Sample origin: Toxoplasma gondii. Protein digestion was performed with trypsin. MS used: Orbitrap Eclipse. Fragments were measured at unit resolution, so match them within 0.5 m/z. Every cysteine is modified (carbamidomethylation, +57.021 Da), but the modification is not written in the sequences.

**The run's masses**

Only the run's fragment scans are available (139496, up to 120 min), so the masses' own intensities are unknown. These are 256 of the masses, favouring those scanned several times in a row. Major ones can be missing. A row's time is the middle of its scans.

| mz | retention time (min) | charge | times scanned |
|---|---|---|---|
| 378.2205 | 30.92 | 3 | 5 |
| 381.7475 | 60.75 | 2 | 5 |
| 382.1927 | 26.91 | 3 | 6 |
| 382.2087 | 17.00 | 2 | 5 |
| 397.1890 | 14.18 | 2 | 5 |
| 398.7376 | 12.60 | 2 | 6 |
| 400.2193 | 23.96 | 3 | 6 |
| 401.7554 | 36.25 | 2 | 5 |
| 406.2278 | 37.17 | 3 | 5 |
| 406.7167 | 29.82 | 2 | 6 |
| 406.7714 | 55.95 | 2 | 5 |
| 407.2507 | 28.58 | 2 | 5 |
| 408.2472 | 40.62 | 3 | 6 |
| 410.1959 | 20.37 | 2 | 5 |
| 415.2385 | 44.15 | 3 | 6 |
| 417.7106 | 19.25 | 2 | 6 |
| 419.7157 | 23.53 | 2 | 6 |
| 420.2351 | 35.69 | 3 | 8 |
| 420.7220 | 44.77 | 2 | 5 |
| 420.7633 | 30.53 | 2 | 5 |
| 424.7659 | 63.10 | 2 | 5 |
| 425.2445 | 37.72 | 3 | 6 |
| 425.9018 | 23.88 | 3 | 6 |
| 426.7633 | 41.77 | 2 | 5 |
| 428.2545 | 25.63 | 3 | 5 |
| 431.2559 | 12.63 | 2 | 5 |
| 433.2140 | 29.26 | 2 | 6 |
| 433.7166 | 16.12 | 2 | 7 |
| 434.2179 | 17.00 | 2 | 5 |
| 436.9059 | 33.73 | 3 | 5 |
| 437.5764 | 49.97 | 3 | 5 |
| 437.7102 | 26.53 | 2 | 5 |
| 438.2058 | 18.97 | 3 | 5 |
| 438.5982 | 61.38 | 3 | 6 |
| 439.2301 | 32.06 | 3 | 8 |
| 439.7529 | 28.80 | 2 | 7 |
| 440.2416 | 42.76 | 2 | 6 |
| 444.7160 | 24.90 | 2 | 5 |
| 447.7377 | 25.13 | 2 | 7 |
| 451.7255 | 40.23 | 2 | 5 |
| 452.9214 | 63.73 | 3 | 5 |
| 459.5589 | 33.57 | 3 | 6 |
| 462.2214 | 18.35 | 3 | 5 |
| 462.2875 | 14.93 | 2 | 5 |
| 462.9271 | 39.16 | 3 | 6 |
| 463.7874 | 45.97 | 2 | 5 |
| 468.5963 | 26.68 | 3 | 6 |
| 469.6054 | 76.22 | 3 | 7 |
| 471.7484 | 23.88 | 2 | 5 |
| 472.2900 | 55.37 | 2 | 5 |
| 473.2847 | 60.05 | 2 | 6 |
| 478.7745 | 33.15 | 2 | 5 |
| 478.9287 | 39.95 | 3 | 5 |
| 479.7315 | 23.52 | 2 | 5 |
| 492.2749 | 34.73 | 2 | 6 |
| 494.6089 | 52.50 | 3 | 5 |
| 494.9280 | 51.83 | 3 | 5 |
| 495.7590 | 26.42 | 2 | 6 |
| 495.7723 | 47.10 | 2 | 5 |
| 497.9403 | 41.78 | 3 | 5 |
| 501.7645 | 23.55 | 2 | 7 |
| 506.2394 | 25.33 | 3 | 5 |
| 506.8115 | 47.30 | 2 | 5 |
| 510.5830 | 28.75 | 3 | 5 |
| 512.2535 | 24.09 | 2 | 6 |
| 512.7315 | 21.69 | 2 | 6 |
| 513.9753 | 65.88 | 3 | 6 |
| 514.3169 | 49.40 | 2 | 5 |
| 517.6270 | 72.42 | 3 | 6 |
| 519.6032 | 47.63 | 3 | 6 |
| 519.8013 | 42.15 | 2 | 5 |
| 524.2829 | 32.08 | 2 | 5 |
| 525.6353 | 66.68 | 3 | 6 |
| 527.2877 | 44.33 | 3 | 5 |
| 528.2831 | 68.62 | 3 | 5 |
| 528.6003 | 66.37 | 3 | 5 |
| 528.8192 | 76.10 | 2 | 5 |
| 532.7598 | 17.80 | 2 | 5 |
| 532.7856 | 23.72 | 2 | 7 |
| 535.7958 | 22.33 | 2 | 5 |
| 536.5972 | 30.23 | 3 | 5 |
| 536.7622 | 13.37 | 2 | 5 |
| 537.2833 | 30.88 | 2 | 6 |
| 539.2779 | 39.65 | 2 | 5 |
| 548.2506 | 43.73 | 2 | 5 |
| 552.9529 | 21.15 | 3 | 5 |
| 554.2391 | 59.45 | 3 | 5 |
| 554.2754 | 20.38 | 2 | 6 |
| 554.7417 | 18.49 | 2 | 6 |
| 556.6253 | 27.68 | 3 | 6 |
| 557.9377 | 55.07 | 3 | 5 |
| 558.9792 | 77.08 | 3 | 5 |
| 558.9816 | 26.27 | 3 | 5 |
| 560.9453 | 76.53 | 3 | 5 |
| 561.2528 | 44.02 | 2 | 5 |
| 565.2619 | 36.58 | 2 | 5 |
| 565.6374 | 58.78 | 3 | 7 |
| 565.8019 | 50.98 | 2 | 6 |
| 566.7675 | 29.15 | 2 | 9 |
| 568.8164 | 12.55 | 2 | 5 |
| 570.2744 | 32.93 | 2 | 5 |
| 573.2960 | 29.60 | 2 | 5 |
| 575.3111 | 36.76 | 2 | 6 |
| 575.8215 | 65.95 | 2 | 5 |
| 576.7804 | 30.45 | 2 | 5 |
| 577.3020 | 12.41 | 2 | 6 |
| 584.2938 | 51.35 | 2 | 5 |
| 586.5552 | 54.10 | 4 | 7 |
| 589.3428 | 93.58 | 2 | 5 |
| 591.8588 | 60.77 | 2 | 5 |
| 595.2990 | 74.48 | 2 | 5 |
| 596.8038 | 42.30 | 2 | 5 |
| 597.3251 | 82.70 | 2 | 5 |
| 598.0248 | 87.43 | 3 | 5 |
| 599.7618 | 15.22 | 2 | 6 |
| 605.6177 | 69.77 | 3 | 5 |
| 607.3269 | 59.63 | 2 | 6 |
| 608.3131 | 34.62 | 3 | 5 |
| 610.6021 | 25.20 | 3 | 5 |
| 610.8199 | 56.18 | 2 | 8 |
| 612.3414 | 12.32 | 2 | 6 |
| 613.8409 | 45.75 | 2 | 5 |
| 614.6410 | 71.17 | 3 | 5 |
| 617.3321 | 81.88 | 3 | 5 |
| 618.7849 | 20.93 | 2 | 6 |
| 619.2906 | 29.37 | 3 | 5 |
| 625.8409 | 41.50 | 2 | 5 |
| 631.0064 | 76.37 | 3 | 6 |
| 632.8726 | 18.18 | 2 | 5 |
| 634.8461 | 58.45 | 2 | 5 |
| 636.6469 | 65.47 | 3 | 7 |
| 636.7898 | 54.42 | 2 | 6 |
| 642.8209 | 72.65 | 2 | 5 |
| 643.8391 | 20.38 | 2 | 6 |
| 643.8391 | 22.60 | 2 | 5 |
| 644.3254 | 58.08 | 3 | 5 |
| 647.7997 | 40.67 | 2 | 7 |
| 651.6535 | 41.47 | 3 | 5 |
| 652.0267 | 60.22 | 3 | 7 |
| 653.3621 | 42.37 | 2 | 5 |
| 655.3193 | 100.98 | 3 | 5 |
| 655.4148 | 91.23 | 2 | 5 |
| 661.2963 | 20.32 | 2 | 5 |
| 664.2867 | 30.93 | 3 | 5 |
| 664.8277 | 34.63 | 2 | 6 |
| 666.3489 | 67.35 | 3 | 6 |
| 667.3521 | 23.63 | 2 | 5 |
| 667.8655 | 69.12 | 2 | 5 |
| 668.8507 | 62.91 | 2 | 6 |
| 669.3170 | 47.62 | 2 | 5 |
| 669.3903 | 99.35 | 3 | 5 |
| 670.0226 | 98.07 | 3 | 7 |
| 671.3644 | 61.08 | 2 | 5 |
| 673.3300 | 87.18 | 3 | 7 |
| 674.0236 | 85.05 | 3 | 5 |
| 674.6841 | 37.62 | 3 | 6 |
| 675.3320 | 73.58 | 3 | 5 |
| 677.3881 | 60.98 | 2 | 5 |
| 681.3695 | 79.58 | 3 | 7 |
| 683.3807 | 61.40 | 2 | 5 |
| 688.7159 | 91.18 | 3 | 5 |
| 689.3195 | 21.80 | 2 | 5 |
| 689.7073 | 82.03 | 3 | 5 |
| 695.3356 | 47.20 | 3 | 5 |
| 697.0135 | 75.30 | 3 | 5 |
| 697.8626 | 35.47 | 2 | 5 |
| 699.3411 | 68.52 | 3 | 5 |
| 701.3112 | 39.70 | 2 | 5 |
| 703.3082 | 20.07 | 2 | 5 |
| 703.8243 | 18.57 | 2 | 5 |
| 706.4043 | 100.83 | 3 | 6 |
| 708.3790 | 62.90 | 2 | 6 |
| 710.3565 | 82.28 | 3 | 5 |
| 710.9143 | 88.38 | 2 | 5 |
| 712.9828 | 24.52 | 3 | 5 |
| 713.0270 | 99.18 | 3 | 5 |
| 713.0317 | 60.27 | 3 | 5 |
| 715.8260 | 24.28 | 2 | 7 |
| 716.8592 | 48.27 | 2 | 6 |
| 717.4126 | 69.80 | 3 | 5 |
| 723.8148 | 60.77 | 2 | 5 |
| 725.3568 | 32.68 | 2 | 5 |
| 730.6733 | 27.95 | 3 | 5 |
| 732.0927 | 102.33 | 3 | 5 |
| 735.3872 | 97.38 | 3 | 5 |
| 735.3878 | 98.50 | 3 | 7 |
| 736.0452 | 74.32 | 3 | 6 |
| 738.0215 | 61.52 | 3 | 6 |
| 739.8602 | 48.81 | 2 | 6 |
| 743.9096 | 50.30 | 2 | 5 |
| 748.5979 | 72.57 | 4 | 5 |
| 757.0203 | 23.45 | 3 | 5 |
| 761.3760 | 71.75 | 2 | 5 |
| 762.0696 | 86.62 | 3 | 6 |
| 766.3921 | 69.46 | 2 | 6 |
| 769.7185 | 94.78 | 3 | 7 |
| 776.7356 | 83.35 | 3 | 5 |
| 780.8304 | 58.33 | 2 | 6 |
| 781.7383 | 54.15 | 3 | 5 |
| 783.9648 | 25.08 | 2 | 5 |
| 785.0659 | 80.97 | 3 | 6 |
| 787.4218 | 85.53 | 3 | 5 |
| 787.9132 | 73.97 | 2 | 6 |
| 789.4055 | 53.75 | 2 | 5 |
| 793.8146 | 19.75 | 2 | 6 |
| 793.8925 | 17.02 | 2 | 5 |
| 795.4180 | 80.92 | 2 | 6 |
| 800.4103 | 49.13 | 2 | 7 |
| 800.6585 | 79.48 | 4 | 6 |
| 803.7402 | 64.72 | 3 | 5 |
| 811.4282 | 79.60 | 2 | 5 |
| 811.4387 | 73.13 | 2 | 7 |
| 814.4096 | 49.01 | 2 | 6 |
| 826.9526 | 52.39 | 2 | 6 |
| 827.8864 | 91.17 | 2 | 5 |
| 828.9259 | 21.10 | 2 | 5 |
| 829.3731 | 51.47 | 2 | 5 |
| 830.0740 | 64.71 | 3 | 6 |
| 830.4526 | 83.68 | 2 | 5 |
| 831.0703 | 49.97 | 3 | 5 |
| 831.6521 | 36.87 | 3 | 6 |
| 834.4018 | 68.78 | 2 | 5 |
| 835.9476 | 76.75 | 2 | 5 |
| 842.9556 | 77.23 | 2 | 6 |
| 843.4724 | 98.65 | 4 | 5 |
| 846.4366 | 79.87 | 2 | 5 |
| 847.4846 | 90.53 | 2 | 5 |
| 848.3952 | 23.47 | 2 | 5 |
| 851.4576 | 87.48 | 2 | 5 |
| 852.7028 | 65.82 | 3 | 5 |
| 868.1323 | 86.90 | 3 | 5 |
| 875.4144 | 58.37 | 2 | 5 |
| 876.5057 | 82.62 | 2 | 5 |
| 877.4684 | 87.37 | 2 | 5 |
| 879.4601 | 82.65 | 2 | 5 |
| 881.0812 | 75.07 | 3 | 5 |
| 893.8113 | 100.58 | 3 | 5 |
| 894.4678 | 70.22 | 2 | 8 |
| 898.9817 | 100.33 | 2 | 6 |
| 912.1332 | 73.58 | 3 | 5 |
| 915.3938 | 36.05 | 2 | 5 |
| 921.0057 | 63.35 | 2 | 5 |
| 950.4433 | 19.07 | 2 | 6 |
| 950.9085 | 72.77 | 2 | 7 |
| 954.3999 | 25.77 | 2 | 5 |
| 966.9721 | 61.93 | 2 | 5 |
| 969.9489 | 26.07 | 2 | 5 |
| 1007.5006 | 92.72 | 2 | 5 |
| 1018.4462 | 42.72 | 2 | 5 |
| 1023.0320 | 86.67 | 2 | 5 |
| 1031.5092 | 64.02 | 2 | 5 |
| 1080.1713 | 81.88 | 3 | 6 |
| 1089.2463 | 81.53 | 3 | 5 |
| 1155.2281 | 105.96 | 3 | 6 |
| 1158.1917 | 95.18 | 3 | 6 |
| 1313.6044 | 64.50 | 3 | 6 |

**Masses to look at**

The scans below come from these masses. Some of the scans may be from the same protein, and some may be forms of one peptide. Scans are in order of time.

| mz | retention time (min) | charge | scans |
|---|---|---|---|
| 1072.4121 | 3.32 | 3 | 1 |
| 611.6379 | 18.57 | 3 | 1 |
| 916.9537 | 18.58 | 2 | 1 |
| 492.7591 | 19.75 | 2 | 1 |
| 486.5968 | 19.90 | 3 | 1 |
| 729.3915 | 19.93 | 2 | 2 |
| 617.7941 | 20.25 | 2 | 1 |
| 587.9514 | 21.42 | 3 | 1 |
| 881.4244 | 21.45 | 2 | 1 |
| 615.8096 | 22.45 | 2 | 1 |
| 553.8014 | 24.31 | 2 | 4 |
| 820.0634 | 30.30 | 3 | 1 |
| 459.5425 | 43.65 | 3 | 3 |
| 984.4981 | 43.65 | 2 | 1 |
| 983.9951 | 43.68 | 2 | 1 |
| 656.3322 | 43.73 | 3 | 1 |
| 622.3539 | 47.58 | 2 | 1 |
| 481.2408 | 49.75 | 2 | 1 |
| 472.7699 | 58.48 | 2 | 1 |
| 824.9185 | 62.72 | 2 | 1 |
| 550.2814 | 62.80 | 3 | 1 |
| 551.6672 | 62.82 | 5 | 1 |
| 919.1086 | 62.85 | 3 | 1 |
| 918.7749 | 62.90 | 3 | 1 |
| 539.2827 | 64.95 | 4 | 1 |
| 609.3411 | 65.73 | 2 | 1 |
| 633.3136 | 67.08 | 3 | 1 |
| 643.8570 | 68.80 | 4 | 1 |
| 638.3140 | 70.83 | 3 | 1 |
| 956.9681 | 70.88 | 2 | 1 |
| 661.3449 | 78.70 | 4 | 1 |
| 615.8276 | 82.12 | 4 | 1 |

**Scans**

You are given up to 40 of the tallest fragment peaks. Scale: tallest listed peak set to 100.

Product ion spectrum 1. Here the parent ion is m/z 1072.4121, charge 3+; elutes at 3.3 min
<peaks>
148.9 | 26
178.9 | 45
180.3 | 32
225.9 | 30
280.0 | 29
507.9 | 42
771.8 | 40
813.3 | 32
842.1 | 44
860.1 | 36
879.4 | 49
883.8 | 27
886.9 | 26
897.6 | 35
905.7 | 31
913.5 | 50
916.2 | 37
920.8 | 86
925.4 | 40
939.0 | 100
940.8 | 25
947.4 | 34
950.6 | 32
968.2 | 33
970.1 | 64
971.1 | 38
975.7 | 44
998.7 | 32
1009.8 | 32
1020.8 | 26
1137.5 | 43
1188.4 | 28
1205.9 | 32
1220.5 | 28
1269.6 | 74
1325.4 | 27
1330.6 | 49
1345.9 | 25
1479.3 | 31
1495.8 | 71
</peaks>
Assignments: none
Assignment: unknown

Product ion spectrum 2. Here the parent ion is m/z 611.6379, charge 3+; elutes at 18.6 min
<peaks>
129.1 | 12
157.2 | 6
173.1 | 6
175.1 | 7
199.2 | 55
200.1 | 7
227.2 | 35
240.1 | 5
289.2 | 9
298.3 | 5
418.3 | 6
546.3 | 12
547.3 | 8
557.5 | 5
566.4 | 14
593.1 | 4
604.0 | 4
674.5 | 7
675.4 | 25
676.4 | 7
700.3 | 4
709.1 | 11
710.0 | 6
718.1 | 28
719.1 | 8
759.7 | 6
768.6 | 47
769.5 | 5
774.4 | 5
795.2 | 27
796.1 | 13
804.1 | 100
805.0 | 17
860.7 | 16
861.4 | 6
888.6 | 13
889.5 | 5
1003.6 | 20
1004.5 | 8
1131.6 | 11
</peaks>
Assignments: y1 +R = 175.1, y2 +N = 289.2, y3 +E = 418.3, y4 +Q = 546.3, y5 +E = 675.4, y6 +V = 774.4, y7 +N = 888.6, y8 +D = 1003.6, y9 +K = 1131.6, y9^2+ = 566.4, y12^2+ +SSE = 718.1, y13^2+ +T = 768.6, y14^2+ +A = 804.1, y15^2+ +L = 860.7, b2 +LL = 227.2, b3 +A = 298.3, y1-H2O = 157.2, y9-H2O^2+ = 557.5, a2 = 199.2, y14-H2O^2+ or y14-NH3^2+ = 795.2, y5 13C = 676.4, y7 13C = 889.5, y8 13C = 1004.5
Assignment: LLATSSEKDNVEQENR
Match probability: 0.99
Alternatives: none close
Source protein: Uncharacterized protein (TGRH88_052640, A0A7J6JYM8)

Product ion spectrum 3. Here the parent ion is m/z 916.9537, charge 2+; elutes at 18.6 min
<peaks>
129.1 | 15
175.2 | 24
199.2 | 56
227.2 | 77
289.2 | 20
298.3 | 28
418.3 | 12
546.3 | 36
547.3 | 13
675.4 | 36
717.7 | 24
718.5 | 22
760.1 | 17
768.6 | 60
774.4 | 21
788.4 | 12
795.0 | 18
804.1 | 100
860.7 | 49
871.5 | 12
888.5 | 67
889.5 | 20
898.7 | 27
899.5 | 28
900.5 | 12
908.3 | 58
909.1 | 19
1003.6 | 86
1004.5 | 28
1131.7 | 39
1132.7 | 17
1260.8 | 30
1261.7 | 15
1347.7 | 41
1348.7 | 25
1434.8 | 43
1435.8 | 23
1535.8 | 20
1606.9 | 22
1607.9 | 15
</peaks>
The same neutral mass as scan 2, in a different charge state and at about the same time. The peaks in common include that scan's y6, y7, y8, y9, y12^2+, y13^2+, y14^2+ and y15^2+.
Assignments: y1 +R = 175.2, y2 +N = 289.2, y3 +E = 418.3, y4 +Q = 546.3, y5 +E = 675.4, y6 +V = 774.4, y7 +N = 888.5, y8 +D = 1003.6, y9 +K = 1131.7, y10 +E = 1260.8, y11 +S = 1347.7, y12 +S = 1434.8, y12^2+ = 717.7, y13 +T = 1535.8, y13^2+ = 768.6, y14 +A = 1606.9, y14^2+ = 804.1, y15^2+ +L = 860.7, b2 +LL = 227.2, b3 +A = 298.3, y7-NH3 = 871.5, y14-H2O^2+ = 795.0, a2 = 199.2, prec-H2O^2+ = 908.3, y4 13C = 547.3, y7 13C = 889.5, y8 13C = 1004.5, y9 13C = 1132.7, y10 13C = 1261.7, y11 13C = 1348.7, y12 13C = 1435.8, y14 13C = 1607.9
Assignment: LLATSSEKDNVEQENR
Match probability: 0.99
Alternatives: none close
Source protein: Uncharacterized protein (TGRH88_052640, A0A7J6JYM8)

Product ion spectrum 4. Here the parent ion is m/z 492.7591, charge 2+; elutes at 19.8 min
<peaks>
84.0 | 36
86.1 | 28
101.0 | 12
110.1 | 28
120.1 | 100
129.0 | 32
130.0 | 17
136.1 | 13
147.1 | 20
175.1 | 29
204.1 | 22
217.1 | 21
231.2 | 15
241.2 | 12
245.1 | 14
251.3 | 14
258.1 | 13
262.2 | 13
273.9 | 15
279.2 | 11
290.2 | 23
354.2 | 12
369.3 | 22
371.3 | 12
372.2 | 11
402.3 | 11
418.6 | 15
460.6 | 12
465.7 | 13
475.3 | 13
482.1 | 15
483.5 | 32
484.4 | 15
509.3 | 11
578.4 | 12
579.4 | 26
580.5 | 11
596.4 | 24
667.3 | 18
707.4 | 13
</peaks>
Assignments: y1 +K = 147.1, y2 +G = 204.1, b2 +DT = 217.1, b3 +H = 354.2, b6 +LLS = 667.3, y1-H2O = 129.0, prec-H2O^2+ = 483.5, Imm-L/I = 86.1, Imm-H = 110.1
Assignment: DTHLLSGGGK
Match probability: 0.75
Alternatives: none close
Source protein: Sushi domain (Scr repeat) domain-containing protein (TGME49_223480, S8F081), if the peptide is right

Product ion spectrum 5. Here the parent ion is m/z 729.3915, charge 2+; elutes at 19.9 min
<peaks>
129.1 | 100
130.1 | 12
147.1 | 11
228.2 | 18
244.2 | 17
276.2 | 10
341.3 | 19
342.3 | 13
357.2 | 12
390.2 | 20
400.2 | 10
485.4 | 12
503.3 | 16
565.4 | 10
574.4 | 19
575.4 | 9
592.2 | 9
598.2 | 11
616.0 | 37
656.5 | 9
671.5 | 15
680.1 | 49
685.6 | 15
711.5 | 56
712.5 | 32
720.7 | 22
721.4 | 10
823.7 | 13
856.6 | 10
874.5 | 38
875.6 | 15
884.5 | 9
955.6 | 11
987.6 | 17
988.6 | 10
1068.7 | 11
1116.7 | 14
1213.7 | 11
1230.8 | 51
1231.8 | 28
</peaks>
Assignments: y1 +K = 147.1, y2 +E = 276.2, y3 +N = 390.2, y4 +L = 503.3, y5 +A = 574.4, y6 +H = 711.5, y7 +Y = 874.5, y8 +L = 987.6, y9 +E = 1116.7, y10 +N = 1230.8, y10^2+ = 616.0, y11^2+ +K = 680.1, b2 +VK = 228.2, b3 +N = 342.3, b7 = 884.5, b8 +A = 955.6, b9 +L = 1068.7, b11^2+ +NE = 656.5, y1-H2O = 129.1, y10-NH3 = 1213.7, y8-H2O^2+ or y4-H2O = 485.4, y7-H2O or a7 = 856.6, prec-H2O^2+ = 720.7, y5 13C = 575.4, y6 13C = 712.5, y7 13C = 875.6, y8 13C = 988.6, y10 13C = 1231.8
Assignment: VKNELYHALNEK
Match probability: 0.99
Alternatives: none close
Source protein: Dihydroorotate dehydrogenase (quinone), mitochondrial (TGME49_210790, A0A125YJK1)

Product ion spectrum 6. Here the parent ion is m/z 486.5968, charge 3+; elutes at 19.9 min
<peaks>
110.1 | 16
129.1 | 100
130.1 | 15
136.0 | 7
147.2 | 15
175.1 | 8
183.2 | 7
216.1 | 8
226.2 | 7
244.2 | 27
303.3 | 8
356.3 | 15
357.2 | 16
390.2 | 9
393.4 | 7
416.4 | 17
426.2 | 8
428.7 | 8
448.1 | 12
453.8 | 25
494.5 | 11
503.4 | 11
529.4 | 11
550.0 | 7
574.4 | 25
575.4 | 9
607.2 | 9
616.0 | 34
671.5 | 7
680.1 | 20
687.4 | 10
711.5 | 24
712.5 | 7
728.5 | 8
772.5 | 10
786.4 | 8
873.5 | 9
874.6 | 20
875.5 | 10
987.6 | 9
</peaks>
The same neutral mass as scan 5, at another charge and at about the same time. Shared peaks include that scan's y3, y4, y5, y6, y7, y8, y10^2+ and y11^2+.
Assignments: y1 +K = 147.2, y3 +NE = 390.2, y4 +L = 503.4, y5 +A = 574.4, y6 +H = 711.5, y6^2+ = 356.3, y7 +Y = 874.6, y8 +L = 987.6, y8^2+ = 494.5, y10^2+ +NE = 616.0, y11^2+ +K = 680.1, y11^3+ = 453.8, b9^3+ = 357.2, y1-H2O = 129.1, y7-H2O^2+ = 428.7, y9-H2O^2+ = 550.0, Imm-H = 110.1, Imm-Y = 136.0, y5 13C = 575.4, y6 13C = 712.5, y7 13C = 875.5
Assignment: VKNELYHALNEK
Match probability: 0.99
Alternatives: none close
Source protein: Dihydroorotate dehydrogenase (quinone), mitochondrial (TGME49_210790, A0A125YJK1)

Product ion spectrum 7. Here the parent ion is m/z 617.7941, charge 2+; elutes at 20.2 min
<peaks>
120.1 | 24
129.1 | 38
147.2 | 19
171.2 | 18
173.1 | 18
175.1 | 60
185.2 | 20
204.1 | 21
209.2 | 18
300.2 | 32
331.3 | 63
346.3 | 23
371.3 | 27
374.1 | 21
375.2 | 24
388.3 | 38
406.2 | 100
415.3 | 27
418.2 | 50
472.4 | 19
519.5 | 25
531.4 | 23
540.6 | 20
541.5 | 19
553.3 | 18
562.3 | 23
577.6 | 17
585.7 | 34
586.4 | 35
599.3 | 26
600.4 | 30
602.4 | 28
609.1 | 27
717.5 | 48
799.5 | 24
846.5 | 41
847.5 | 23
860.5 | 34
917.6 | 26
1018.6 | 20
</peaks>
Assignments: y1 +K = 147.2, y3 +PS = 331.3, y4 +S = 418.2, y5 +L = 531.4, y6 +A = 602.4, y7 +D = 717.5, y8 +E = 846.5, y9 +A = 917.6, y10 +T = 1018.6, y11^2+ +S = 553.3, y1-H2O = 129.1, b3-H2O = 300.2, b4-H2O = 371.3, b8-H2O = 799.5, prec-H2O^2+ = 609.1, y8 13C = 847.5
Assignment: ESTAEDALSPSK
Match probability: 0.99
Alternatives: none close
Source protein: Iron donor protein CyaY protein (TGME49_262810, S8F4Q9)

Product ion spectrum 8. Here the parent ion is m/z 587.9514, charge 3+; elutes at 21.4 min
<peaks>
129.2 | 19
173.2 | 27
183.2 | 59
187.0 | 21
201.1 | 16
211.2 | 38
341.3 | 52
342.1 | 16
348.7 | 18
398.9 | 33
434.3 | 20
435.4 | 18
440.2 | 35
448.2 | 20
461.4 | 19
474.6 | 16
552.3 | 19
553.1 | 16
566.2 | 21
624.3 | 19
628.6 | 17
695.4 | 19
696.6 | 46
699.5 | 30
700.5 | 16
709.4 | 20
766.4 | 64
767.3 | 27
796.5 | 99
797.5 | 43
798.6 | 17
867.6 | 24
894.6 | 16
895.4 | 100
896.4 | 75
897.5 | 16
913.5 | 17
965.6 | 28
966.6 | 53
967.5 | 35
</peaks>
Assignments: y6 = 699.5, y7 +P = 796.5, y7^2+ = 398.9, y8 +A = 867.6, y8^2+ = 434.3, b2 +AE = 201.1, b8 = 709.4, b9 +G = 766.4, b10 +E = 895.4, b10^2+ = 448.2, b11 +A = 966.6, y1-H2O = 129.2, b2-H2O = 183.2, b14-H2O^2+ = 628.6, a2 = 173.2, a7 = 624.3, y6 13C = 700.5, b9 13C = 767.3, y7 13C = 797.5, b11 13C = 967.5
Assignment: AEAHEGGGGEAPLPQDVK
Match probability: 0.90
Alternatives: none close
Source protein: Uncharacterized protein (TGRH88_052640, A0A7J6JYM8)

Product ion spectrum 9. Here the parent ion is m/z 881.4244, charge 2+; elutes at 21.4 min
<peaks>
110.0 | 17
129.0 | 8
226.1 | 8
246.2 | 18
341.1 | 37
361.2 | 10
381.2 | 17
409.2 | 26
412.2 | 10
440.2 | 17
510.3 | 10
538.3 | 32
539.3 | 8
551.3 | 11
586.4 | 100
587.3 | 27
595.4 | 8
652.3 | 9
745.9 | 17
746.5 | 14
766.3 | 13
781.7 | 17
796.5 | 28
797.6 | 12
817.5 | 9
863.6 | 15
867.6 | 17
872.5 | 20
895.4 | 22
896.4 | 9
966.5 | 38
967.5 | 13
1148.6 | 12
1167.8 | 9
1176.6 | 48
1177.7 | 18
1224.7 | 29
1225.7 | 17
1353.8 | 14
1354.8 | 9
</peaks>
The same neutral mass as scan 8, in a different charge state and at about the same time. The peaks in common include that scan's b9, b10, b11, y7 and y8.
Assignments: y2 +VK = 246.2, y3 +D = 361.2, y5 +PQ = 586.4, y7 +PL = 796.5, y8 +A = 867.6, y12 = 1167.8, y13 +G = 1224.7, y14 +E = 1353.8, y15^2+ +H = 745.9, y16^2+ +A = 781.7, b4 = 409.2, b5 +E = 538.3, b6 +G = 595.4, b7 +G = 652.3, b9 +GG = 766.3, b10 +E = 895.4, b11 +A = 966.5, b13 +PL = 1176.6, a4 = 381.2, a5 = 510.3, a13 = 1148.6, prec-H2O^2+ = 872.5, Imm-H = 110.0, b5 13C = 539.3, y5 13C = 587.3, y7 13C = 797.6, b10 13C = 896.4, b11 13C = 967.5, b13 13C = 1177.7, y13 13C = 1225.7, y14 13C = 1354.8
Assignment: AEAHEGGGGEAPLPQDVK
Match probability: 0.99
Alternatives: none close
Source protein: Uncharacterized protein (TGRH88_052640, A0A7J6JYM8)

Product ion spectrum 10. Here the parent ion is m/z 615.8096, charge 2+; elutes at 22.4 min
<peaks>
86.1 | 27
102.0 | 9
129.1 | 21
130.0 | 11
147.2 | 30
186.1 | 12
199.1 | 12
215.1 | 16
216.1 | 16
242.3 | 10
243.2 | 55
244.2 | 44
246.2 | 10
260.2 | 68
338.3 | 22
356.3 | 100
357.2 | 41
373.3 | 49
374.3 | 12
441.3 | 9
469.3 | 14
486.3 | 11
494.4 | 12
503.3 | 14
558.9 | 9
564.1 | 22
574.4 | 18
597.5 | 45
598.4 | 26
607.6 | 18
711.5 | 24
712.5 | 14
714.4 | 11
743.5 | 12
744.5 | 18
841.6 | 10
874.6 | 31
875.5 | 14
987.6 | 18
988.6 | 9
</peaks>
Relative to scan 5, the neutral mass is about 227.16 Da lighter. Recurring here: that scan's y1, y4, y5, y6, y7 and y8. Shifted by that mass: scan 5's b9 to 841.6 (b7 here).
Assignments: y1 +K = 147.2, y4 +LNE = 503.3, y5 +A = 574.4, y6 +H = 711.5, y6^2+ = 356.3, y7 +Y = 874.6, y8 +L = 987.6, y8^2+ = 494.4, y9^2+ +E = 558.9, b7 = 841.6, y1-H2O = 129.1, y3-NH3 = 373.3, y4-NH3 = 486.3, a2 = 216.1, Imm-L/I = 86.1, y3-NH3 13C = 374.3, y6 13C = 712.5, y7 13C = 875.5, y8 13C = 988.6
Assignment: NELYHALNEK
Match probability: 0.99
Alternatives: none close
Source protein: Dihydroorotate dehydrogenase (quinone), mitochondrial (TGME49_210790, A0A125YJK1)

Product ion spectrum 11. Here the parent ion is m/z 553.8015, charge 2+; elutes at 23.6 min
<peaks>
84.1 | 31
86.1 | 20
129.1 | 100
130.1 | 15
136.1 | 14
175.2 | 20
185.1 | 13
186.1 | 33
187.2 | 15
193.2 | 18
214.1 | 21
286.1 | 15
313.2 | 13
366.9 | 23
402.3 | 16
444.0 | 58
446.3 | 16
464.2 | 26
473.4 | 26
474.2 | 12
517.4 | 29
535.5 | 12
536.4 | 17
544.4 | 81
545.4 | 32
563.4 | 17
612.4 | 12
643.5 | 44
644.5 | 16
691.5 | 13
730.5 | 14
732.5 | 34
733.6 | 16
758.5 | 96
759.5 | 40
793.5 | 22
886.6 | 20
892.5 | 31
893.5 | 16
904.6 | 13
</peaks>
Assignments: y1 +R = 175.2, y4 +AVG = 402.3, y5 +A = 473.4, y6 +A = 544.4, y7 +V = 643.5, y8 +D = 758.5, y9 +K = 886.6, y9^2+ = 444.0, b4 = 464.2, b5 +V = 563.4, y3-H2O = 313.2, b4-H2O = 446.3, a2 = 193.2, a10 = 904.6, Imm-Y = 136.1, y7 13C = 644.5, y8 13C = 759.5
Assignment: GYKDVAAAVGR
Match probability: 0.99
Alternatives: none close
Source protein: Dihydroorotate dehydrogenase (quinone), mitochondrial (TGME49_210790, A0A125YJK1)

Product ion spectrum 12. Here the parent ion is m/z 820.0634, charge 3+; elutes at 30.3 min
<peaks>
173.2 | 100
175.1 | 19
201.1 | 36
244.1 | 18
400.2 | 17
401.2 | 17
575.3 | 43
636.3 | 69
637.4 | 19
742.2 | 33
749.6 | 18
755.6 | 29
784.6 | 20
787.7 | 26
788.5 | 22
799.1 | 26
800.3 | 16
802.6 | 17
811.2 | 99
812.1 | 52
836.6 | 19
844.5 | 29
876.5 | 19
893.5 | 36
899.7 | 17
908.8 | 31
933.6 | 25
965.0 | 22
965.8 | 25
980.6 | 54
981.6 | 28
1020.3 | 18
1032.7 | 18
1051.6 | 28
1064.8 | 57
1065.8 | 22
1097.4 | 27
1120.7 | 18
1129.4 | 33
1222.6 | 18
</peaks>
Assignments: y6 = 784.6, y14^2+ = 908.8, y15^2+ +I = 965.0, y17^2+ +AQ = 1064.8, y18^2+ +E = 1129.4, b2 +TV = 201.1, y8-NH3 = 1032.7, y14-H2O^2+ = 899.7, y16-H2O^2+ = 1020.3, a2 = 173.2
Assignment: TVEAQIEFM[Oxidation]SQQHKHELEEK via the M+1 peak
Match probability: 0.60
Alternatives: none close
Source protein: Uncharacterized protein (TGRH88_052640, A0A7J6JYM8), if the peptide is right

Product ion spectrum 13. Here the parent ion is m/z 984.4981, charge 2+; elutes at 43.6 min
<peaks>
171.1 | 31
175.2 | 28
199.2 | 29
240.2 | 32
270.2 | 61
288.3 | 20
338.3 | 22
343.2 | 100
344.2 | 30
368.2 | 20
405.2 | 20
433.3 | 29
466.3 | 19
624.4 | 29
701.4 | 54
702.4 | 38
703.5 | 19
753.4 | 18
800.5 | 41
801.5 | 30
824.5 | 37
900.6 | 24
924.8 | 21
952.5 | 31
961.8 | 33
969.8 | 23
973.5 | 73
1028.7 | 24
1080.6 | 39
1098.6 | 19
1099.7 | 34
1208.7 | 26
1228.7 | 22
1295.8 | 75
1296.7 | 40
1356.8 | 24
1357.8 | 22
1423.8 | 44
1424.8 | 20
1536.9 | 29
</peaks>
Assignments: y1 +R = 175.2, y3 +PA = 343.2, y7 = 701.4, y8 +V = 800.5, y11 +AQV = 1098.6, b3-H2O = 338.3, b4-H2O = 466.3, a2 = 199.2
Assignment: LIEQQQEAQVVGGEDPAR via the M+1 peak
Match probability: 0.85
Alternatives: none close
Source protein: Uncharacterized protein (TGRH88_052640, A0A7J6JYM8)

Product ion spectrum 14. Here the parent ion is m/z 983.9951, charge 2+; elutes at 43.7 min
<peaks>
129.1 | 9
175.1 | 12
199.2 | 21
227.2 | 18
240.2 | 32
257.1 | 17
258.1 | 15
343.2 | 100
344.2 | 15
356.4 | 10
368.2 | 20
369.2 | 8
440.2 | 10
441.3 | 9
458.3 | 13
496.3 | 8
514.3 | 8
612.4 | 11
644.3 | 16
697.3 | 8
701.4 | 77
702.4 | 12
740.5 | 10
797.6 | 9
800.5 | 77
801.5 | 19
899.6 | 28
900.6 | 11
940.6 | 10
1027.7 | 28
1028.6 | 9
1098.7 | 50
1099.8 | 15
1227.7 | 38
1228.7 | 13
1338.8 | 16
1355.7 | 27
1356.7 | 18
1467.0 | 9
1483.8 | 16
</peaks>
Assignments: y1 +R = 175.1, y3 +PA = 343.2, y4 +D = 458.3, y6 +GE = 644.3, y7 +G = 701.4, y8 +V = 800.5, y9 +V = 899.6, y10 +Q = 1027.7, y10^2+ = 514.3, y11 +A = 1098.7, y12 +E = 1227.7, y13 +Q = 1355.7, y14 +Q = 1483.8, b2 +LI = 227.2, b3 +E = 356.4, b5 +QQ = 612.4, b6 +Q = 740.5, b8 +EA = 940.6, y4-H2O = 440.2, y15-H2O^2+ = 797.6, a2 = 199.2, y7 13C = 702.4, y8 13C = 801.5, y9 13C = 900.6, y10 13C = 1028.6, y11 13C = 1099.8, y12 13C = 1228.7, y13 13C = 1356.7
Assignment: LIEQQQEAQVVGGEDPAR
Match probability: 0.99
Alternatives: none close
Source protein: Uncharacterized protein (TGRH88_052640, A0A7J6JYM8)

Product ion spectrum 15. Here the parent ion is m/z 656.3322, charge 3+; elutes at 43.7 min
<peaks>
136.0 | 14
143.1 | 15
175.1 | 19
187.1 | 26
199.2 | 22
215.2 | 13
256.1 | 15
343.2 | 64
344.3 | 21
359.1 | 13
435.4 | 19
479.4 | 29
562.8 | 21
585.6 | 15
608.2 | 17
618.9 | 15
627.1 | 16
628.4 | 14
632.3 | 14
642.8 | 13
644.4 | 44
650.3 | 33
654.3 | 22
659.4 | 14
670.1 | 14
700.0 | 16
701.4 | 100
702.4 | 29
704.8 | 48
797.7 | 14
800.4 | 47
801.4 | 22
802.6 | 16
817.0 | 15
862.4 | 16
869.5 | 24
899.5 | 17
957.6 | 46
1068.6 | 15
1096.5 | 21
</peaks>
Same neutral mass as scan 14, at another charge and at about the same time. The peaks in common include that scan's y1, y3, y6, y7, y8 and y9.
Assignments: y1 +R = 175.1, y3 +PA = 343.2, y6 +GED = 644.4, y7 +G = 701.4, y8 +V = 800.4, y9 +V = 899.5, b7 = 869.5, b7^2+ = 435.4, b9 +AQ = 1068.6, a2 = 199.2, prec-H2O^3+ = 650.3, y7 13C = 702.4, y8 13C = 801.4
Assignment: LIEQQQEAQVVGGEDPAR
Match probability: 0.90
Alternatives: none close
Source protein: Uncharacterized protein (TGRH88_052640, A0A7J6JYM8)

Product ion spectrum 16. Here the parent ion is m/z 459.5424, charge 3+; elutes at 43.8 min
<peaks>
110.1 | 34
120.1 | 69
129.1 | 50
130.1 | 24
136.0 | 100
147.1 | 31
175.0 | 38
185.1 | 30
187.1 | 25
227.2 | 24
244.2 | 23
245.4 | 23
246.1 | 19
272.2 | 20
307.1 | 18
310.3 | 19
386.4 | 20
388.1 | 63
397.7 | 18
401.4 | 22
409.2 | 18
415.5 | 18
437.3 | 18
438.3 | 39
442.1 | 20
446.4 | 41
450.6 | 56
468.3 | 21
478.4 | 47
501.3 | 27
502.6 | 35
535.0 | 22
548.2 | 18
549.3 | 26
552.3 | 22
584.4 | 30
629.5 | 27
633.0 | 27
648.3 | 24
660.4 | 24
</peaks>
Assignments: none
Assignment: no confident match

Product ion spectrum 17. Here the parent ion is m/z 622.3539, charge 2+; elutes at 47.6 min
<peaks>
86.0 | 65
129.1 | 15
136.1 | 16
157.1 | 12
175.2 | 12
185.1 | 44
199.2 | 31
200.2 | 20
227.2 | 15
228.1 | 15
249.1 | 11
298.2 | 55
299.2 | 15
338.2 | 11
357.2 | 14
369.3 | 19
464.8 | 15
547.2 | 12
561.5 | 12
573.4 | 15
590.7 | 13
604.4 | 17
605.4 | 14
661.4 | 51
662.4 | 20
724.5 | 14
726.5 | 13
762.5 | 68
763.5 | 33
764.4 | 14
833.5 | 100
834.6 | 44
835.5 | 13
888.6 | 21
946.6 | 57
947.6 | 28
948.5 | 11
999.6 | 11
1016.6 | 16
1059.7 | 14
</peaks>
Assignments: y1 +R = 175.2, y6 = 604.4, y7 +G = 661.4, y8 +T = 762.5, y9 +A = 833.5, y10 +I = 946.6, y11 +I = 1059.7, b2 +LA = 185.1, b3 +I = 298.2, a2 or y1-H2O = 157.1, y7 13C = 662.4, y8 13C = 763.5, y9 13C = 834.6, y10 13C = 947.6
Assignment: LAIIATGGVESGR
Match probability: 0.99
Alternatives: none close
Source protein: Dihydroorotate dehydrogenase (quinone), mitochondrial (TGME49_210790, A0A125YJK1)

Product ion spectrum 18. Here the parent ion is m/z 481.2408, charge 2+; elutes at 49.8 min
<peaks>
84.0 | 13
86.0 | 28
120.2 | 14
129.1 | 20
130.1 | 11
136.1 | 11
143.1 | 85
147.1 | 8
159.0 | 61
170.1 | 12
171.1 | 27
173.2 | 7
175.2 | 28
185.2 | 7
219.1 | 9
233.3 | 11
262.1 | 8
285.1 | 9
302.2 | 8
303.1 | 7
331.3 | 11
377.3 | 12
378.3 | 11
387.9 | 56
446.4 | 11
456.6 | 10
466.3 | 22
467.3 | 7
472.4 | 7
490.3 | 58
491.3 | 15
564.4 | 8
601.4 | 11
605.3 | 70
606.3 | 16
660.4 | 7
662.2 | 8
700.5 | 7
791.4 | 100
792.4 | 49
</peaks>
Assignments: y1 +R = 175.2, y3 +SD = 377.3, y4 +L = 490.3, y5 +D = 605.3, y6 +W = 791.4, b2 +AV = 171.1, a2 = 143.1, Imm-L/I = 86.0, Imm-W = 159.0, y4 13C = 491.3, y5 13C = 606.3, y6 13C = 792.4
Assignment: AVWDLSDR
Match probability: 0.98
Alternatives: none close
Source protein: Uncharacterized protein (TGRH88_052640, A0A7J6JYM8)

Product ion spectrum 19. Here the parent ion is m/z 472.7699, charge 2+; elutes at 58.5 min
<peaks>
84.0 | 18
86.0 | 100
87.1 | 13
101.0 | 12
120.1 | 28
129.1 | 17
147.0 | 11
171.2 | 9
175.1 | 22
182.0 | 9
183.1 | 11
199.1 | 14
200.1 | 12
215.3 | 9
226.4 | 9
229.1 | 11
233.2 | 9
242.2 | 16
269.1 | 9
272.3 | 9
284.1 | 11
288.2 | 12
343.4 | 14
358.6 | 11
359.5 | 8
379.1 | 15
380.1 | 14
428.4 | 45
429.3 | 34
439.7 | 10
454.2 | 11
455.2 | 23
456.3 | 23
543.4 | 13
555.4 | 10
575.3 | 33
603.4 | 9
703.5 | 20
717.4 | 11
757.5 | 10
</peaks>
Assignments: none
Assignment: no confident match

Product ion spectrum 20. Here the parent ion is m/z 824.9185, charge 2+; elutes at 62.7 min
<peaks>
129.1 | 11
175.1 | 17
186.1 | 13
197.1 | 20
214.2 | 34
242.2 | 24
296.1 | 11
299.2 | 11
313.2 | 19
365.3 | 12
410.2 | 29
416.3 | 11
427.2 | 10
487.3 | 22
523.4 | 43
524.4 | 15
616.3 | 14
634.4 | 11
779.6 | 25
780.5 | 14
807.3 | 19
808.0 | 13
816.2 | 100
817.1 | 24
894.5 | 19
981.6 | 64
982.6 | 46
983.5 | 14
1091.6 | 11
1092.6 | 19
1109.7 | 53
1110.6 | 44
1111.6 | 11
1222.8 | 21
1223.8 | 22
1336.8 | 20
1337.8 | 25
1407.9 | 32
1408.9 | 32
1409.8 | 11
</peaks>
Assignments: y1 +R = 175.1, y3 +LQ = 416.3, y4 +A = 487.3, y5 +E = 616.3, y6 +Y = 779.6, y7 +D = 894.5, y8 +S = 981.6, y9 +Q = 1109.7, y10 +L = 1222.8, y11 +N = 1336.8, y12 +A = 1407.9, b2 +QL = 242.2, b3 +A = 313.2, b4 +N = 427.2, y9-H2O = 1091.6, y9-NH3 = 1092.6, b3-NH3 = 296.1, b4-NH3 = 410.2, b5-NH3 = 523.4, a2 = 214.2, prec-H2O^2+ = 816.2, b5-NH3 13C = 524.4, y6 13C = 780.5, y8 13C = 982.6, y9 13C = 1110.6, y12 13C = 1408.9
Assignment: QLANLQSDYEALQR
Match probability: 0.99
Alternatives: none close
Source protein: Uncharacterized protein (TGRH88_052640, A0A7J6JYM8)

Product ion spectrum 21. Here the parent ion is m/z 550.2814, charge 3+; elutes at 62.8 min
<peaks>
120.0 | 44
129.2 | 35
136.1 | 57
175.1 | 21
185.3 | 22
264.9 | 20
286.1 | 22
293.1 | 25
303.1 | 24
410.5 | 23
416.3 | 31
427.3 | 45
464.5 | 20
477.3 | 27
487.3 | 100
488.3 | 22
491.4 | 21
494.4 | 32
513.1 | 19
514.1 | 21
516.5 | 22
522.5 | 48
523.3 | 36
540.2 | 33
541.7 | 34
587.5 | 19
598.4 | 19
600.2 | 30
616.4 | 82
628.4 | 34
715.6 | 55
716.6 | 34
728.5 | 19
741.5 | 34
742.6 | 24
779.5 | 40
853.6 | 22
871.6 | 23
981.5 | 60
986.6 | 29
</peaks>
The same neutral mass as scan 20, in a different charge state and at about the same time. Shared peaks include scan 20's b4, y1, y3, y4, y5, y6 and y8.
Assignments: y1 +R = 175.1, y2 +Q = 303.1, y3 +L = 416.3, y4 +A = 487.3, y5 +E = 616.4, y6 +Y = 779.5, y8 +SD = 981.5, y8^2+ = 491.4, b4 = 427.3, b5 +L = 540.2, y2-NH3 = 286.1, y5-H2O = 598.4, Imm-Y = 136.1, y4 13C = 488.3
Assignment: QLANLQSDYEALQR
Match probability: 0.99
Alternatives: none close
Source protein: Uncharacterized protein (TGRH88_052640, A0A7J6JYM8)

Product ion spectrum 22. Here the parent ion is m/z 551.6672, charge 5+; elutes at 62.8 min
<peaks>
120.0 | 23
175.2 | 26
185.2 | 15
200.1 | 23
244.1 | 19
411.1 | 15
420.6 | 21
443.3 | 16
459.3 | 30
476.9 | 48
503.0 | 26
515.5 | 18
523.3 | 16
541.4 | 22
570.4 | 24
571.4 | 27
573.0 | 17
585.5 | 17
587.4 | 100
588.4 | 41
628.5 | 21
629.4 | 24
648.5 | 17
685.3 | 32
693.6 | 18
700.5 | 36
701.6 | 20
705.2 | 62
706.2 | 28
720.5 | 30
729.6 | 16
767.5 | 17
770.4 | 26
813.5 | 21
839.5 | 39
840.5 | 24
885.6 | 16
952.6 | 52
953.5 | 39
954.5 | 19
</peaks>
Assignments: y1 +R = 175.2, y6 = 770.4, y10^2+ = 585.5, b2 +AQ = 200.1, b9^2+ = 515.5, b10^2+ +D = 573.0, b11^2+ +L = 629.4, b13^2+ +EA = 729.6, b4-H2O = 459.3, b13-H2O^2+ = 720.5
Assignment: AQNYHDKATDLEAQAQSLSEELHR
Match probability: 0.90
Alternatives: none close
Source protein: Uncharacterized protein (TGRH88_052640, A0A7J6JYM8)

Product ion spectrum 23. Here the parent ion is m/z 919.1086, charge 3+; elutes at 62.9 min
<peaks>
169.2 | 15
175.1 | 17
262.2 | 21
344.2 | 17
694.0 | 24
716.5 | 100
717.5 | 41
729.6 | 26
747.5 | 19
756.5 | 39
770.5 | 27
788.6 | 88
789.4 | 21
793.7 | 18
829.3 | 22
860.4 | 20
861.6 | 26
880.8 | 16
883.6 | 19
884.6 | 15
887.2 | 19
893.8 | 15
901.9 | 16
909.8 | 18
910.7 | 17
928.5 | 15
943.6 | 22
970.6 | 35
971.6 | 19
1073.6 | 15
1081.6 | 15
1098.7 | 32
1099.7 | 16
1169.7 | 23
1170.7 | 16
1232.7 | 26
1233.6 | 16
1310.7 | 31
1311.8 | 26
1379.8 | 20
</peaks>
Assignments: y1 +R = 175.1, y6 = 770.5, y7 +L = 883.6, y8 +S = 970.6, y9 +Q = 1098.7, y10 +A = 1169.7, b8 = 928.5, b12^2+ = 694.0, b13^2+ +A = 729.6, b14^2+ +Q = 793.7, b15^2+ +A = 829.3, y9-NH3 = 1081.6, y8 13C = 971.6, y9 13C = 1099.7, y10 13C = 1170.7
Assignment: AQNYHDKATDLEAQAQSLSEELHR via the M+1 peak
Match probability: 0.90
Alternatives: none close
Source protein: Uncharacterized protein (TGRH88_052640, A0A7J6JYM8)

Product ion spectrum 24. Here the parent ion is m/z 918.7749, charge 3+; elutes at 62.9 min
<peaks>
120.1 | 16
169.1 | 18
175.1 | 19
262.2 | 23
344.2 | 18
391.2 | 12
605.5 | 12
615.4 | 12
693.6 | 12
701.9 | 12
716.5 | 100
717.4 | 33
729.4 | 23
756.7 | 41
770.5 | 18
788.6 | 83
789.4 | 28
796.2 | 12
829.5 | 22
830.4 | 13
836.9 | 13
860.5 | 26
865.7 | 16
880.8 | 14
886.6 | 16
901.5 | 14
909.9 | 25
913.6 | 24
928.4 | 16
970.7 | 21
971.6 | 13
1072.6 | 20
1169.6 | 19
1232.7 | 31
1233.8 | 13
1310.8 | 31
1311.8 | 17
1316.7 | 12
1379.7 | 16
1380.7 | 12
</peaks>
Assignments: y1 +R = 175.1, y6 = 770.5, y8 +SL = 970.7, y10 +AQ = 1169.6, y7-H2O = 865.7, b6 or b13^2+ = 729.4, y8 13C = 971.6
Assignment: AQNYHDKATDLEAQAQSLSEELHR
Match probability: 0.90
Alternatives: none close
Source protein: Uncharacterized protein (TGRH88_052640, A0A7J6JYM8)

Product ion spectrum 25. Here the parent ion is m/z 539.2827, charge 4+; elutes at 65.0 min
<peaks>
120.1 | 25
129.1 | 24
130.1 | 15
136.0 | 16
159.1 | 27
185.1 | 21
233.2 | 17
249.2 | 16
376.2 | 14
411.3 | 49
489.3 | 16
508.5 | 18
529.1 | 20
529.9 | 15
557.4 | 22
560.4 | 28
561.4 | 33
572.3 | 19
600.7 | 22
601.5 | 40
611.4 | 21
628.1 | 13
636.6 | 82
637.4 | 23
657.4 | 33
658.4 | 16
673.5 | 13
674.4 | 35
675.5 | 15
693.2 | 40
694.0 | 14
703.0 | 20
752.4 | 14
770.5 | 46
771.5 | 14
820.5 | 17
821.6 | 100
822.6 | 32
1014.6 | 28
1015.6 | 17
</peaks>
Assignments: y4 = 572.3, y8 = 1014.6, y9^2+ +V = 557.4, y11^2+ +AS = 636.6, y12^2+ +L = 693.2, b7 = 657.4, b8 +L = 770.5, b13^2+ = 628.1, y1-H2O = 129.1, b8-H2O = 752.4, y16^3+ or y10^2+ = 600.7, Imm-F = 120.1, b7 13C = 658.4, b8 13C = 771.5, y8 13C = 1015.6
Assignment: LKGGDEGLLASVNAEKDYFK
Match probability: 0.90
Alternatives: none close
Source protein: Uncharacterized protein (TGRH88_052640, A0A7J6JYM8)

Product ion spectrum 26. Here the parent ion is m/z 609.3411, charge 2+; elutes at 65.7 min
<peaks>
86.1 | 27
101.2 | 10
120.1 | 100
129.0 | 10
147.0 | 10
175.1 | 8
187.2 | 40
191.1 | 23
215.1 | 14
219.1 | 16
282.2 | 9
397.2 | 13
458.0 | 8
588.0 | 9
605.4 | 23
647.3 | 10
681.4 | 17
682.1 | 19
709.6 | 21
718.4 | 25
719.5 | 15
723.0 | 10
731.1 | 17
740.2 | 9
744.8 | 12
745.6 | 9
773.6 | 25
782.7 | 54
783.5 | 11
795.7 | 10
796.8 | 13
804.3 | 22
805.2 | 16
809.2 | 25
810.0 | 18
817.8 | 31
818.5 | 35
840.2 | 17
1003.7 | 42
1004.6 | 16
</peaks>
Assignments: y1 +R = 175.1, y5 = 605.4, y6 +L = 718.4, y7 +V = 817.8, y9 +GE = 1003.7, b2 +TL = 215.1, a2 = 187.2, a8 = 773.6, Imm-L/I = 86.1, y6 13C = 719.5, y9 13C = 1004.6
Assignment: TLGEVLSTELR
Match probability: 0.99
Alternatives: none close
Source protein: Iron donor protein CyaY protein (TGME49_262810, S8F4Q9)

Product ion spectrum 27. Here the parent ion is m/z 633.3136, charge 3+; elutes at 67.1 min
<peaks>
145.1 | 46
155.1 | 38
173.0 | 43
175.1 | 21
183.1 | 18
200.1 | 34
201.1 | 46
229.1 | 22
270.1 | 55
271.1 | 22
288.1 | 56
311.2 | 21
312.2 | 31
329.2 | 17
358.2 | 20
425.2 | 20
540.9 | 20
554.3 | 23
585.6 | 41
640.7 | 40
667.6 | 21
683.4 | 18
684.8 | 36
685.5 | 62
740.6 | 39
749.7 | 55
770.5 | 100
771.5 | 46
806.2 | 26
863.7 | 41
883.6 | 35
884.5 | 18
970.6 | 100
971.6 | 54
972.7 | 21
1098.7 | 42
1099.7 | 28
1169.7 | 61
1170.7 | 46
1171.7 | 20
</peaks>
Against scan 22, this peptide measures about 856.38 Da lighter. The peaks in common include that scan's y1, y6 and y10^2+.
Assignments: y1 +R = 175.1, y2 +H = 312.2, y3 +L = 425.2, y4 +E = 554.3, y5 +E = 683.4, y6 +S = 770.5, y7 +L = 883.6, y8 +S = 970.6, y9 +Q = 1098.7, y10 +A = 1169.7, y10^2+ = 585.6, y12^2+ +AQ = 684.8, y13^2+ +E = 749.7, y14^2+ +L = 806.2, y15^2+ +D = 863.7, b2 +AT = 173.0, b3 +D = 288.1, y9-H2O^2+ = 540.9, b2-H2O = 155.1, b3-H2O = 270.1, a2 = 145.1, y6 13C = 771.5, y7 13C = 884.5, y8 13C = 971.6, y9 13C = 1099.7, y10 13C = 1170.7
Assignment: ATDLEAQAQSLSEELHR
Match probability: 0.99
Alternatives: none close
Source protein: Uncharacterized protein (TGRH88_052640, A0A7J6JYM8)

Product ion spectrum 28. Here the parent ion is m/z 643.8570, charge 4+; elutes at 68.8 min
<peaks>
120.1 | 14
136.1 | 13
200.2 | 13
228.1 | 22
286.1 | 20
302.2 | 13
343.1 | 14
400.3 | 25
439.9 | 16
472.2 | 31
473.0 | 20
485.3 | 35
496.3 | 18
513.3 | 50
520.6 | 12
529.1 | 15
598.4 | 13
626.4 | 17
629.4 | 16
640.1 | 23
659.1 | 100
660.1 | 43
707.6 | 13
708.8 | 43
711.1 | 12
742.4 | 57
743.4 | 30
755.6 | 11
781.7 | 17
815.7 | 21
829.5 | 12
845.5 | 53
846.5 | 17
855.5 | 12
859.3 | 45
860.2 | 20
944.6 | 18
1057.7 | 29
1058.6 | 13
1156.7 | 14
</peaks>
Assignments: none
Assignment: unknown

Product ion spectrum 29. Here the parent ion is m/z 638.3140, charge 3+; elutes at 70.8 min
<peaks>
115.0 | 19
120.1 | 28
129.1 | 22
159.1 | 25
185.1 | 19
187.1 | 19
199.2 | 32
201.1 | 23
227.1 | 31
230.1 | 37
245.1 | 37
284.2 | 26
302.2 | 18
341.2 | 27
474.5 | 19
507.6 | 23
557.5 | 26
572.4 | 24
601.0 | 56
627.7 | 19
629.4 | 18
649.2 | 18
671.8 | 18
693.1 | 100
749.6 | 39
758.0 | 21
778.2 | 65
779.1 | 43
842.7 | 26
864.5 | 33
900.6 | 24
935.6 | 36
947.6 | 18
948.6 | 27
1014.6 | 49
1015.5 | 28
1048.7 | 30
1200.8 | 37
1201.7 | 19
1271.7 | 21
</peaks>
Against scan 25, this peptide measures about 241.18 Da lighter. Recurring here: scan 25's y4, y8, y9^2+ and y12^2+. Moved by the same mass, divided by the ion's charge: scan 25's b13^2+ to 507.6 (b11^2+ here).
Assignments: y4 = 572.4, y7 +AEK = 900.6, y8 +N = 1014.6, y9^2+ +V = 557.5, y10 +S = 1200.8, y10^2+ = 601.0, y11 +A = 1271.7, y12^2+ +L = 693.1, y13^2+ +L = 749.6, y14^2+ +G = 778.2, y15^2+ +E = 842.7, b2 +GG = 115.0, b3 +D = 230.1, b11^2+ = 507.6, b14^2+ +AEK = 671.8, y1-H2O = 129.1, b4-H2O = 341.2, Imm-F = 120.1, y8 13C = 1015.5, y10 13C = 1201.7
Assignment: GGDEGLLASVNAEKDYFK
Match probability: 0.99
Alternatives: none close
Source protein: Uncharacterized protein (TGRH88_052640, A0A7J6JYM8)

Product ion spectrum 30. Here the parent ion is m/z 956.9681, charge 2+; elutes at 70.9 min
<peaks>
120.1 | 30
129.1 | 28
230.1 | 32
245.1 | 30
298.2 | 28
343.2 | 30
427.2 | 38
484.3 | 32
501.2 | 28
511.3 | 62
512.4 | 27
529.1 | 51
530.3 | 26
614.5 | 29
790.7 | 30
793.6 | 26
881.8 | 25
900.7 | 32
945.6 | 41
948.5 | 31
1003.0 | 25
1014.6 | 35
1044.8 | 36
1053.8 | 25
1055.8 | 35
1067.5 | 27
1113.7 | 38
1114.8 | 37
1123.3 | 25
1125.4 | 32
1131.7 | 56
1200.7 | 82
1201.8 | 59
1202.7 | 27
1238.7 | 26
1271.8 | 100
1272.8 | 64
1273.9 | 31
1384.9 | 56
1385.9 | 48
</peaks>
The same neutral mass as scan 29, at another charge and at about the same time. The peaks in common include that scan's b3, y7, y8, y10 and y11.
Assignments: y7 = 900.7, y8 +N = 1014.6, y9 +V = 1113.7, y10 +S = 1200.7, y11 +A = 1271.8, y12 +L = 1384.9, b3 +GGD = 230.1, y1-H2O = 129.1, b6-H2O = 511.3, b12-NH3 = 1067.5, a6 = 501.2, a7 = 614.5, Imm-F = 120.1, b6-H2O 13C = 512.4, y10 13C = 1201.8, y11 13C = 1272.8, y12 13C = 1385.9
Assignment: GGDEGLLASVNAEKDYFK
Match probability: 0.90
Alternatives: none close
Source protein: Uncharacterized protein (TGRH88_052640, A0A7J6JYM8)

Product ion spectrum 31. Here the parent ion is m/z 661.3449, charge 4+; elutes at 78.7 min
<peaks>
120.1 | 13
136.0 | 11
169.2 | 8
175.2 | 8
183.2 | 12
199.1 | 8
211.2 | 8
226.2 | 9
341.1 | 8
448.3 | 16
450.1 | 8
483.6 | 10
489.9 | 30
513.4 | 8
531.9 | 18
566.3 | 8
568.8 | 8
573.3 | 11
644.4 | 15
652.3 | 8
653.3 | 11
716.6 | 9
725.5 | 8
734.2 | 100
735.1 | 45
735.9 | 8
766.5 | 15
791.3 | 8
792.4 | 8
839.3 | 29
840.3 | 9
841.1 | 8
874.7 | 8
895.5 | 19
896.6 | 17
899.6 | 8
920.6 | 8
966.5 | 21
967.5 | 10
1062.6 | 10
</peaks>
Against scan 9, this peptide measures about 880.52 Da heavier. Shared peaks include scan 9's b7, b9, b10 and b11.
Assignments: y1 +R = 175.2, y7 = 899.6, y12^2+ = 734.2, y12^3+ = 489.9, y14^2+ +PL = 839.3, y15^2+ +A = 874.7, b7 = 652.3, b9 +GG = 766.5, b10 +E = 895.5, b10^2+ = 448.3, b11 +A = 966.5, b2-H2O = 183.2, b11 13C = 967.5
Assignment: AEAHEGGGGEAPLPQDVKELQQLLR
Match probability: 0.90
Alternatives: none close
Source protein: Uncharacterized protein (TGRH88_052640, A0A7J6JYM8)

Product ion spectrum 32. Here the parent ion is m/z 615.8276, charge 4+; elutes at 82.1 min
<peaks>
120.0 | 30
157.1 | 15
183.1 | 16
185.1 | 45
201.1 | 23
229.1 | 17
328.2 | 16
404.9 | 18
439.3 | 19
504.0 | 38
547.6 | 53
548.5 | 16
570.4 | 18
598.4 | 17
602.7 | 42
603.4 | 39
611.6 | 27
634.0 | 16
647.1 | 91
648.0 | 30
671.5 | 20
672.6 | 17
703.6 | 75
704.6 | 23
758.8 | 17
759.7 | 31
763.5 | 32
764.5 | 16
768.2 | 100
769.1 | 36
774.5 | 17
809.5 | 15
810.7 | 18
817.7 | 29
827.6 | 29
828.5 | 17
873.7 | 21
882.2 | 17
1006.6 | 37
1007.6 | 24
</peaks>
Assignments: y5 = 671.5, y6^2+ +H = 404.9, y8 +PT = 1006.6, y8^2+ = 504.0, y9^2+ +S = 547.6, y11^2+ +AQ = 647.1, y12^2+ +L = 703.6, y13^2+ +E = 768.2, y14^2+ +V = 817.7, y15^2+ +E = 882.2, b3 +LVD = 328.2, b5 +LE = 570.4, b7 +QE = 827.6, y1-H2O = 157.1, b7-H2O = 809.5, a2 = 185.1, Imm-F = 120.0, b7 13C = 828.5, y8 13C = 1007.6
Assignment: LVDLEQEVELAQSPTHFIHVR
Match probability: 0.99
Alternatives: none close
Source protein: Uncharacterized protein (TGRH88_052640, A0A7J6JYM8)

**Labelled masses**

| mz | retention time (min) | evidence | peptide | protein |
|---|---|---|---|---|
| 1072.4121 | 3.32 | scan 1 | unknown | - |
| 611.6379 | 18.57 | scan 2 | LLATSSEKDNVEQENR | Uncharacterized protein (A0A7J6JYM8) |
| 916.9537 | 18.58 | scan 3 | LLATSSEKDNVEQENR | Uncharacterized protein (A0A7J6JYM8) |
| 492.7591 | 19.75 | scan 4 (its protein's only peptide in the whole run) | DTHLLSGGGK (uncertain) | Sushi domain (Scr repeat) domain-containing protein (S8F081), if the peptide is right (rests on one peptide) |
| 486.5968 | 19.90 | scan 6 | VKNELYHALNEK | Dihydroorotate dehydrogenase (quinone), mitochondrial (A0A125YJK1) |
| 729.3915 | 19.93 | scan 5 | VKNELYHALNEK | Dihydroorotate dehydrogenase (quinone), mitochondrial (A0A125YJK1) |
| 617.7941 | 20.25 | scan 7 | ESTAEDALSPSK | Iron donor protein CyaY protein (S8F4Q9) |
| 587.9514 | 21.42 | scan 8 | AEAHEGGGGEAPLPQDVK | Uncharacterized protein (A0A7J6JYM8) |
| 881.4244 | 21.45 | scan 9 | AEAHEGGGGEAPLPQDVK | Uncharacterized protein (A0A7J6JYM8) |
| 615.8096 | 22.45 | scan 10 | NELYHALNEK | Dihydroorotate dehydrogenase (quinone), mitochondrial (A0A125YJK1) |
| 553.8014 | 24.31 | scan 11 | GYKDVAAAVGR | Dihydroorotate dehydrogenase (quinone), mitochondrial (A0A125YJK1) |
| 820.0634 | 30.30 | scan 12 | TVEAQIEFM[Oxidation]SQQHKHELEEK via the M+1 peak (uncertain) | Uncharacterized protein (A0A7J6JYM8), if the peptide is right |
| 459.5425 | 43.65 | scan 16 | unknown | - |
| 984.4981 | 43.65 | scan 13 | LIEQQQEAQVVGGEDPAR via the M+1 peak | Uncharacterized protein (A0A7J6JYM8) |
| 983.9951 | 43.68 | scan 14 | LIEQQQEAQVVGGEDPAR | Uncharacterized protein (A0A7J6JYM8) |
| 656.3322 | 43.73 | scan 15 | LIEQQQEAQVVGGEDPAR | Uncharacterized protein (A0A7J6JYM8) |
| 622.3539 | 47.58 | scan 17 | LAIIATGGVESGR | Dihydroorotate dehydrogenase (quinone), mitochondrial (A0A125YJK1) |
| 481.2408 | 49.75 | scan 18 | AVWDLSDR | Uncharacterized protein (A0A7J6JYM8) |
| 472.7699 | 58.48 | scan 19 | unknown | - |
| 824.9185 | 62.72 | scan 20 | QLANLQSDYEALQR | Uncharacterized protein (A0A7J6JYM8) |
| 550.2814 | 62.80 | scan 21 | QLANLQSDYEALQR | Uncharacterized protein (A0A7J6JYM8) |
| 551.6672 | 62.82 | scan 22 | AQNYHDKATDLEAQAQSLSEELHR | Uncharacterized protein (A0A7J6JYM8) |
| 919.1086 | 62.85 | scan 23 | AQNYHDKATDLEAQAQSLSEELHR via the M+1 peak | Uncharacterized protein (A0A7J6JYM8) |
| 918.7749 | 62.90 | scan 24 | AQNYHDKATDLEAQAQSLSEELHR | Uncharacterized protein (A0A7J6JYM8) |
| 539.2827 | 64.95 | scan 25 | LKGGDEGLLASVNAEKDYFK | Uncharacterized protein (A0A7J6JYM8) |
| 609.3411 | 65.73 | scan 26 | TLGEVLSTELR | Iron donor protein CyaY protein (S8F4Q9) |
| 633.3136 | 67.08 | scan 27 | ATDLEAQAQSLSEELHR | Uncharacterized protein (A0A7J6JYM8) |
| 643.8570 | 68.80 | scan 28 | unknown | - |
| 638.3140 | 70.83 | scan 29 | GGDEGLLASVNAEKDYFK | Uncharacterized protein (A0A7J6JYM8) |
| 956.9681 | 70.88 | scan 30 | GGDEGLLASVNAEKDYFK | Uncharacterized protein (A0A7J6JYM8) |
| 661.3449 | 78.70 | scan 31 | AEAHEGGGGEAPLPQDVKELQQLLR | Uncharacterized protein (A0A7J6JYM8) |
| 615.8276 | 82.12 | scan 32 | LVDLEQEVELAQSPTHFIHVR | Uncharacterized protein (A0A7J6JYM8) |

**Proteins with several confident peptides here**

- Scans 2, 3, 8, 9, 13, 14, 15, 18, 20, 21, 22, 23, 24, 25, 27, 29, 30, 31 and 32: 11 peptides of Uncharacterized protein (TGRH88_052640, A0A7J6JYM8). These scans cover residues 58-75, 92-105, 157-177, 221-240, 250-273, 297-321 and 326-349 of its 1381 residues. Scan 12 may belong here too.
- Scans 5, 6, 10, 11 and 17: 4 peptides of Dihydroorotate dehydrogenase (quinone), mitochondrial (TGME49_210790, A0A125YJK1). These scans cover residues 512-524 and 554-576 of its 592 residues.
- Scans 7 and 26: 2 peptides of Iron donor protein CyaY protein (TGME49_262810, S8F4Q9). These scans cover residues 169-180 and 272-282 of its 287 residues.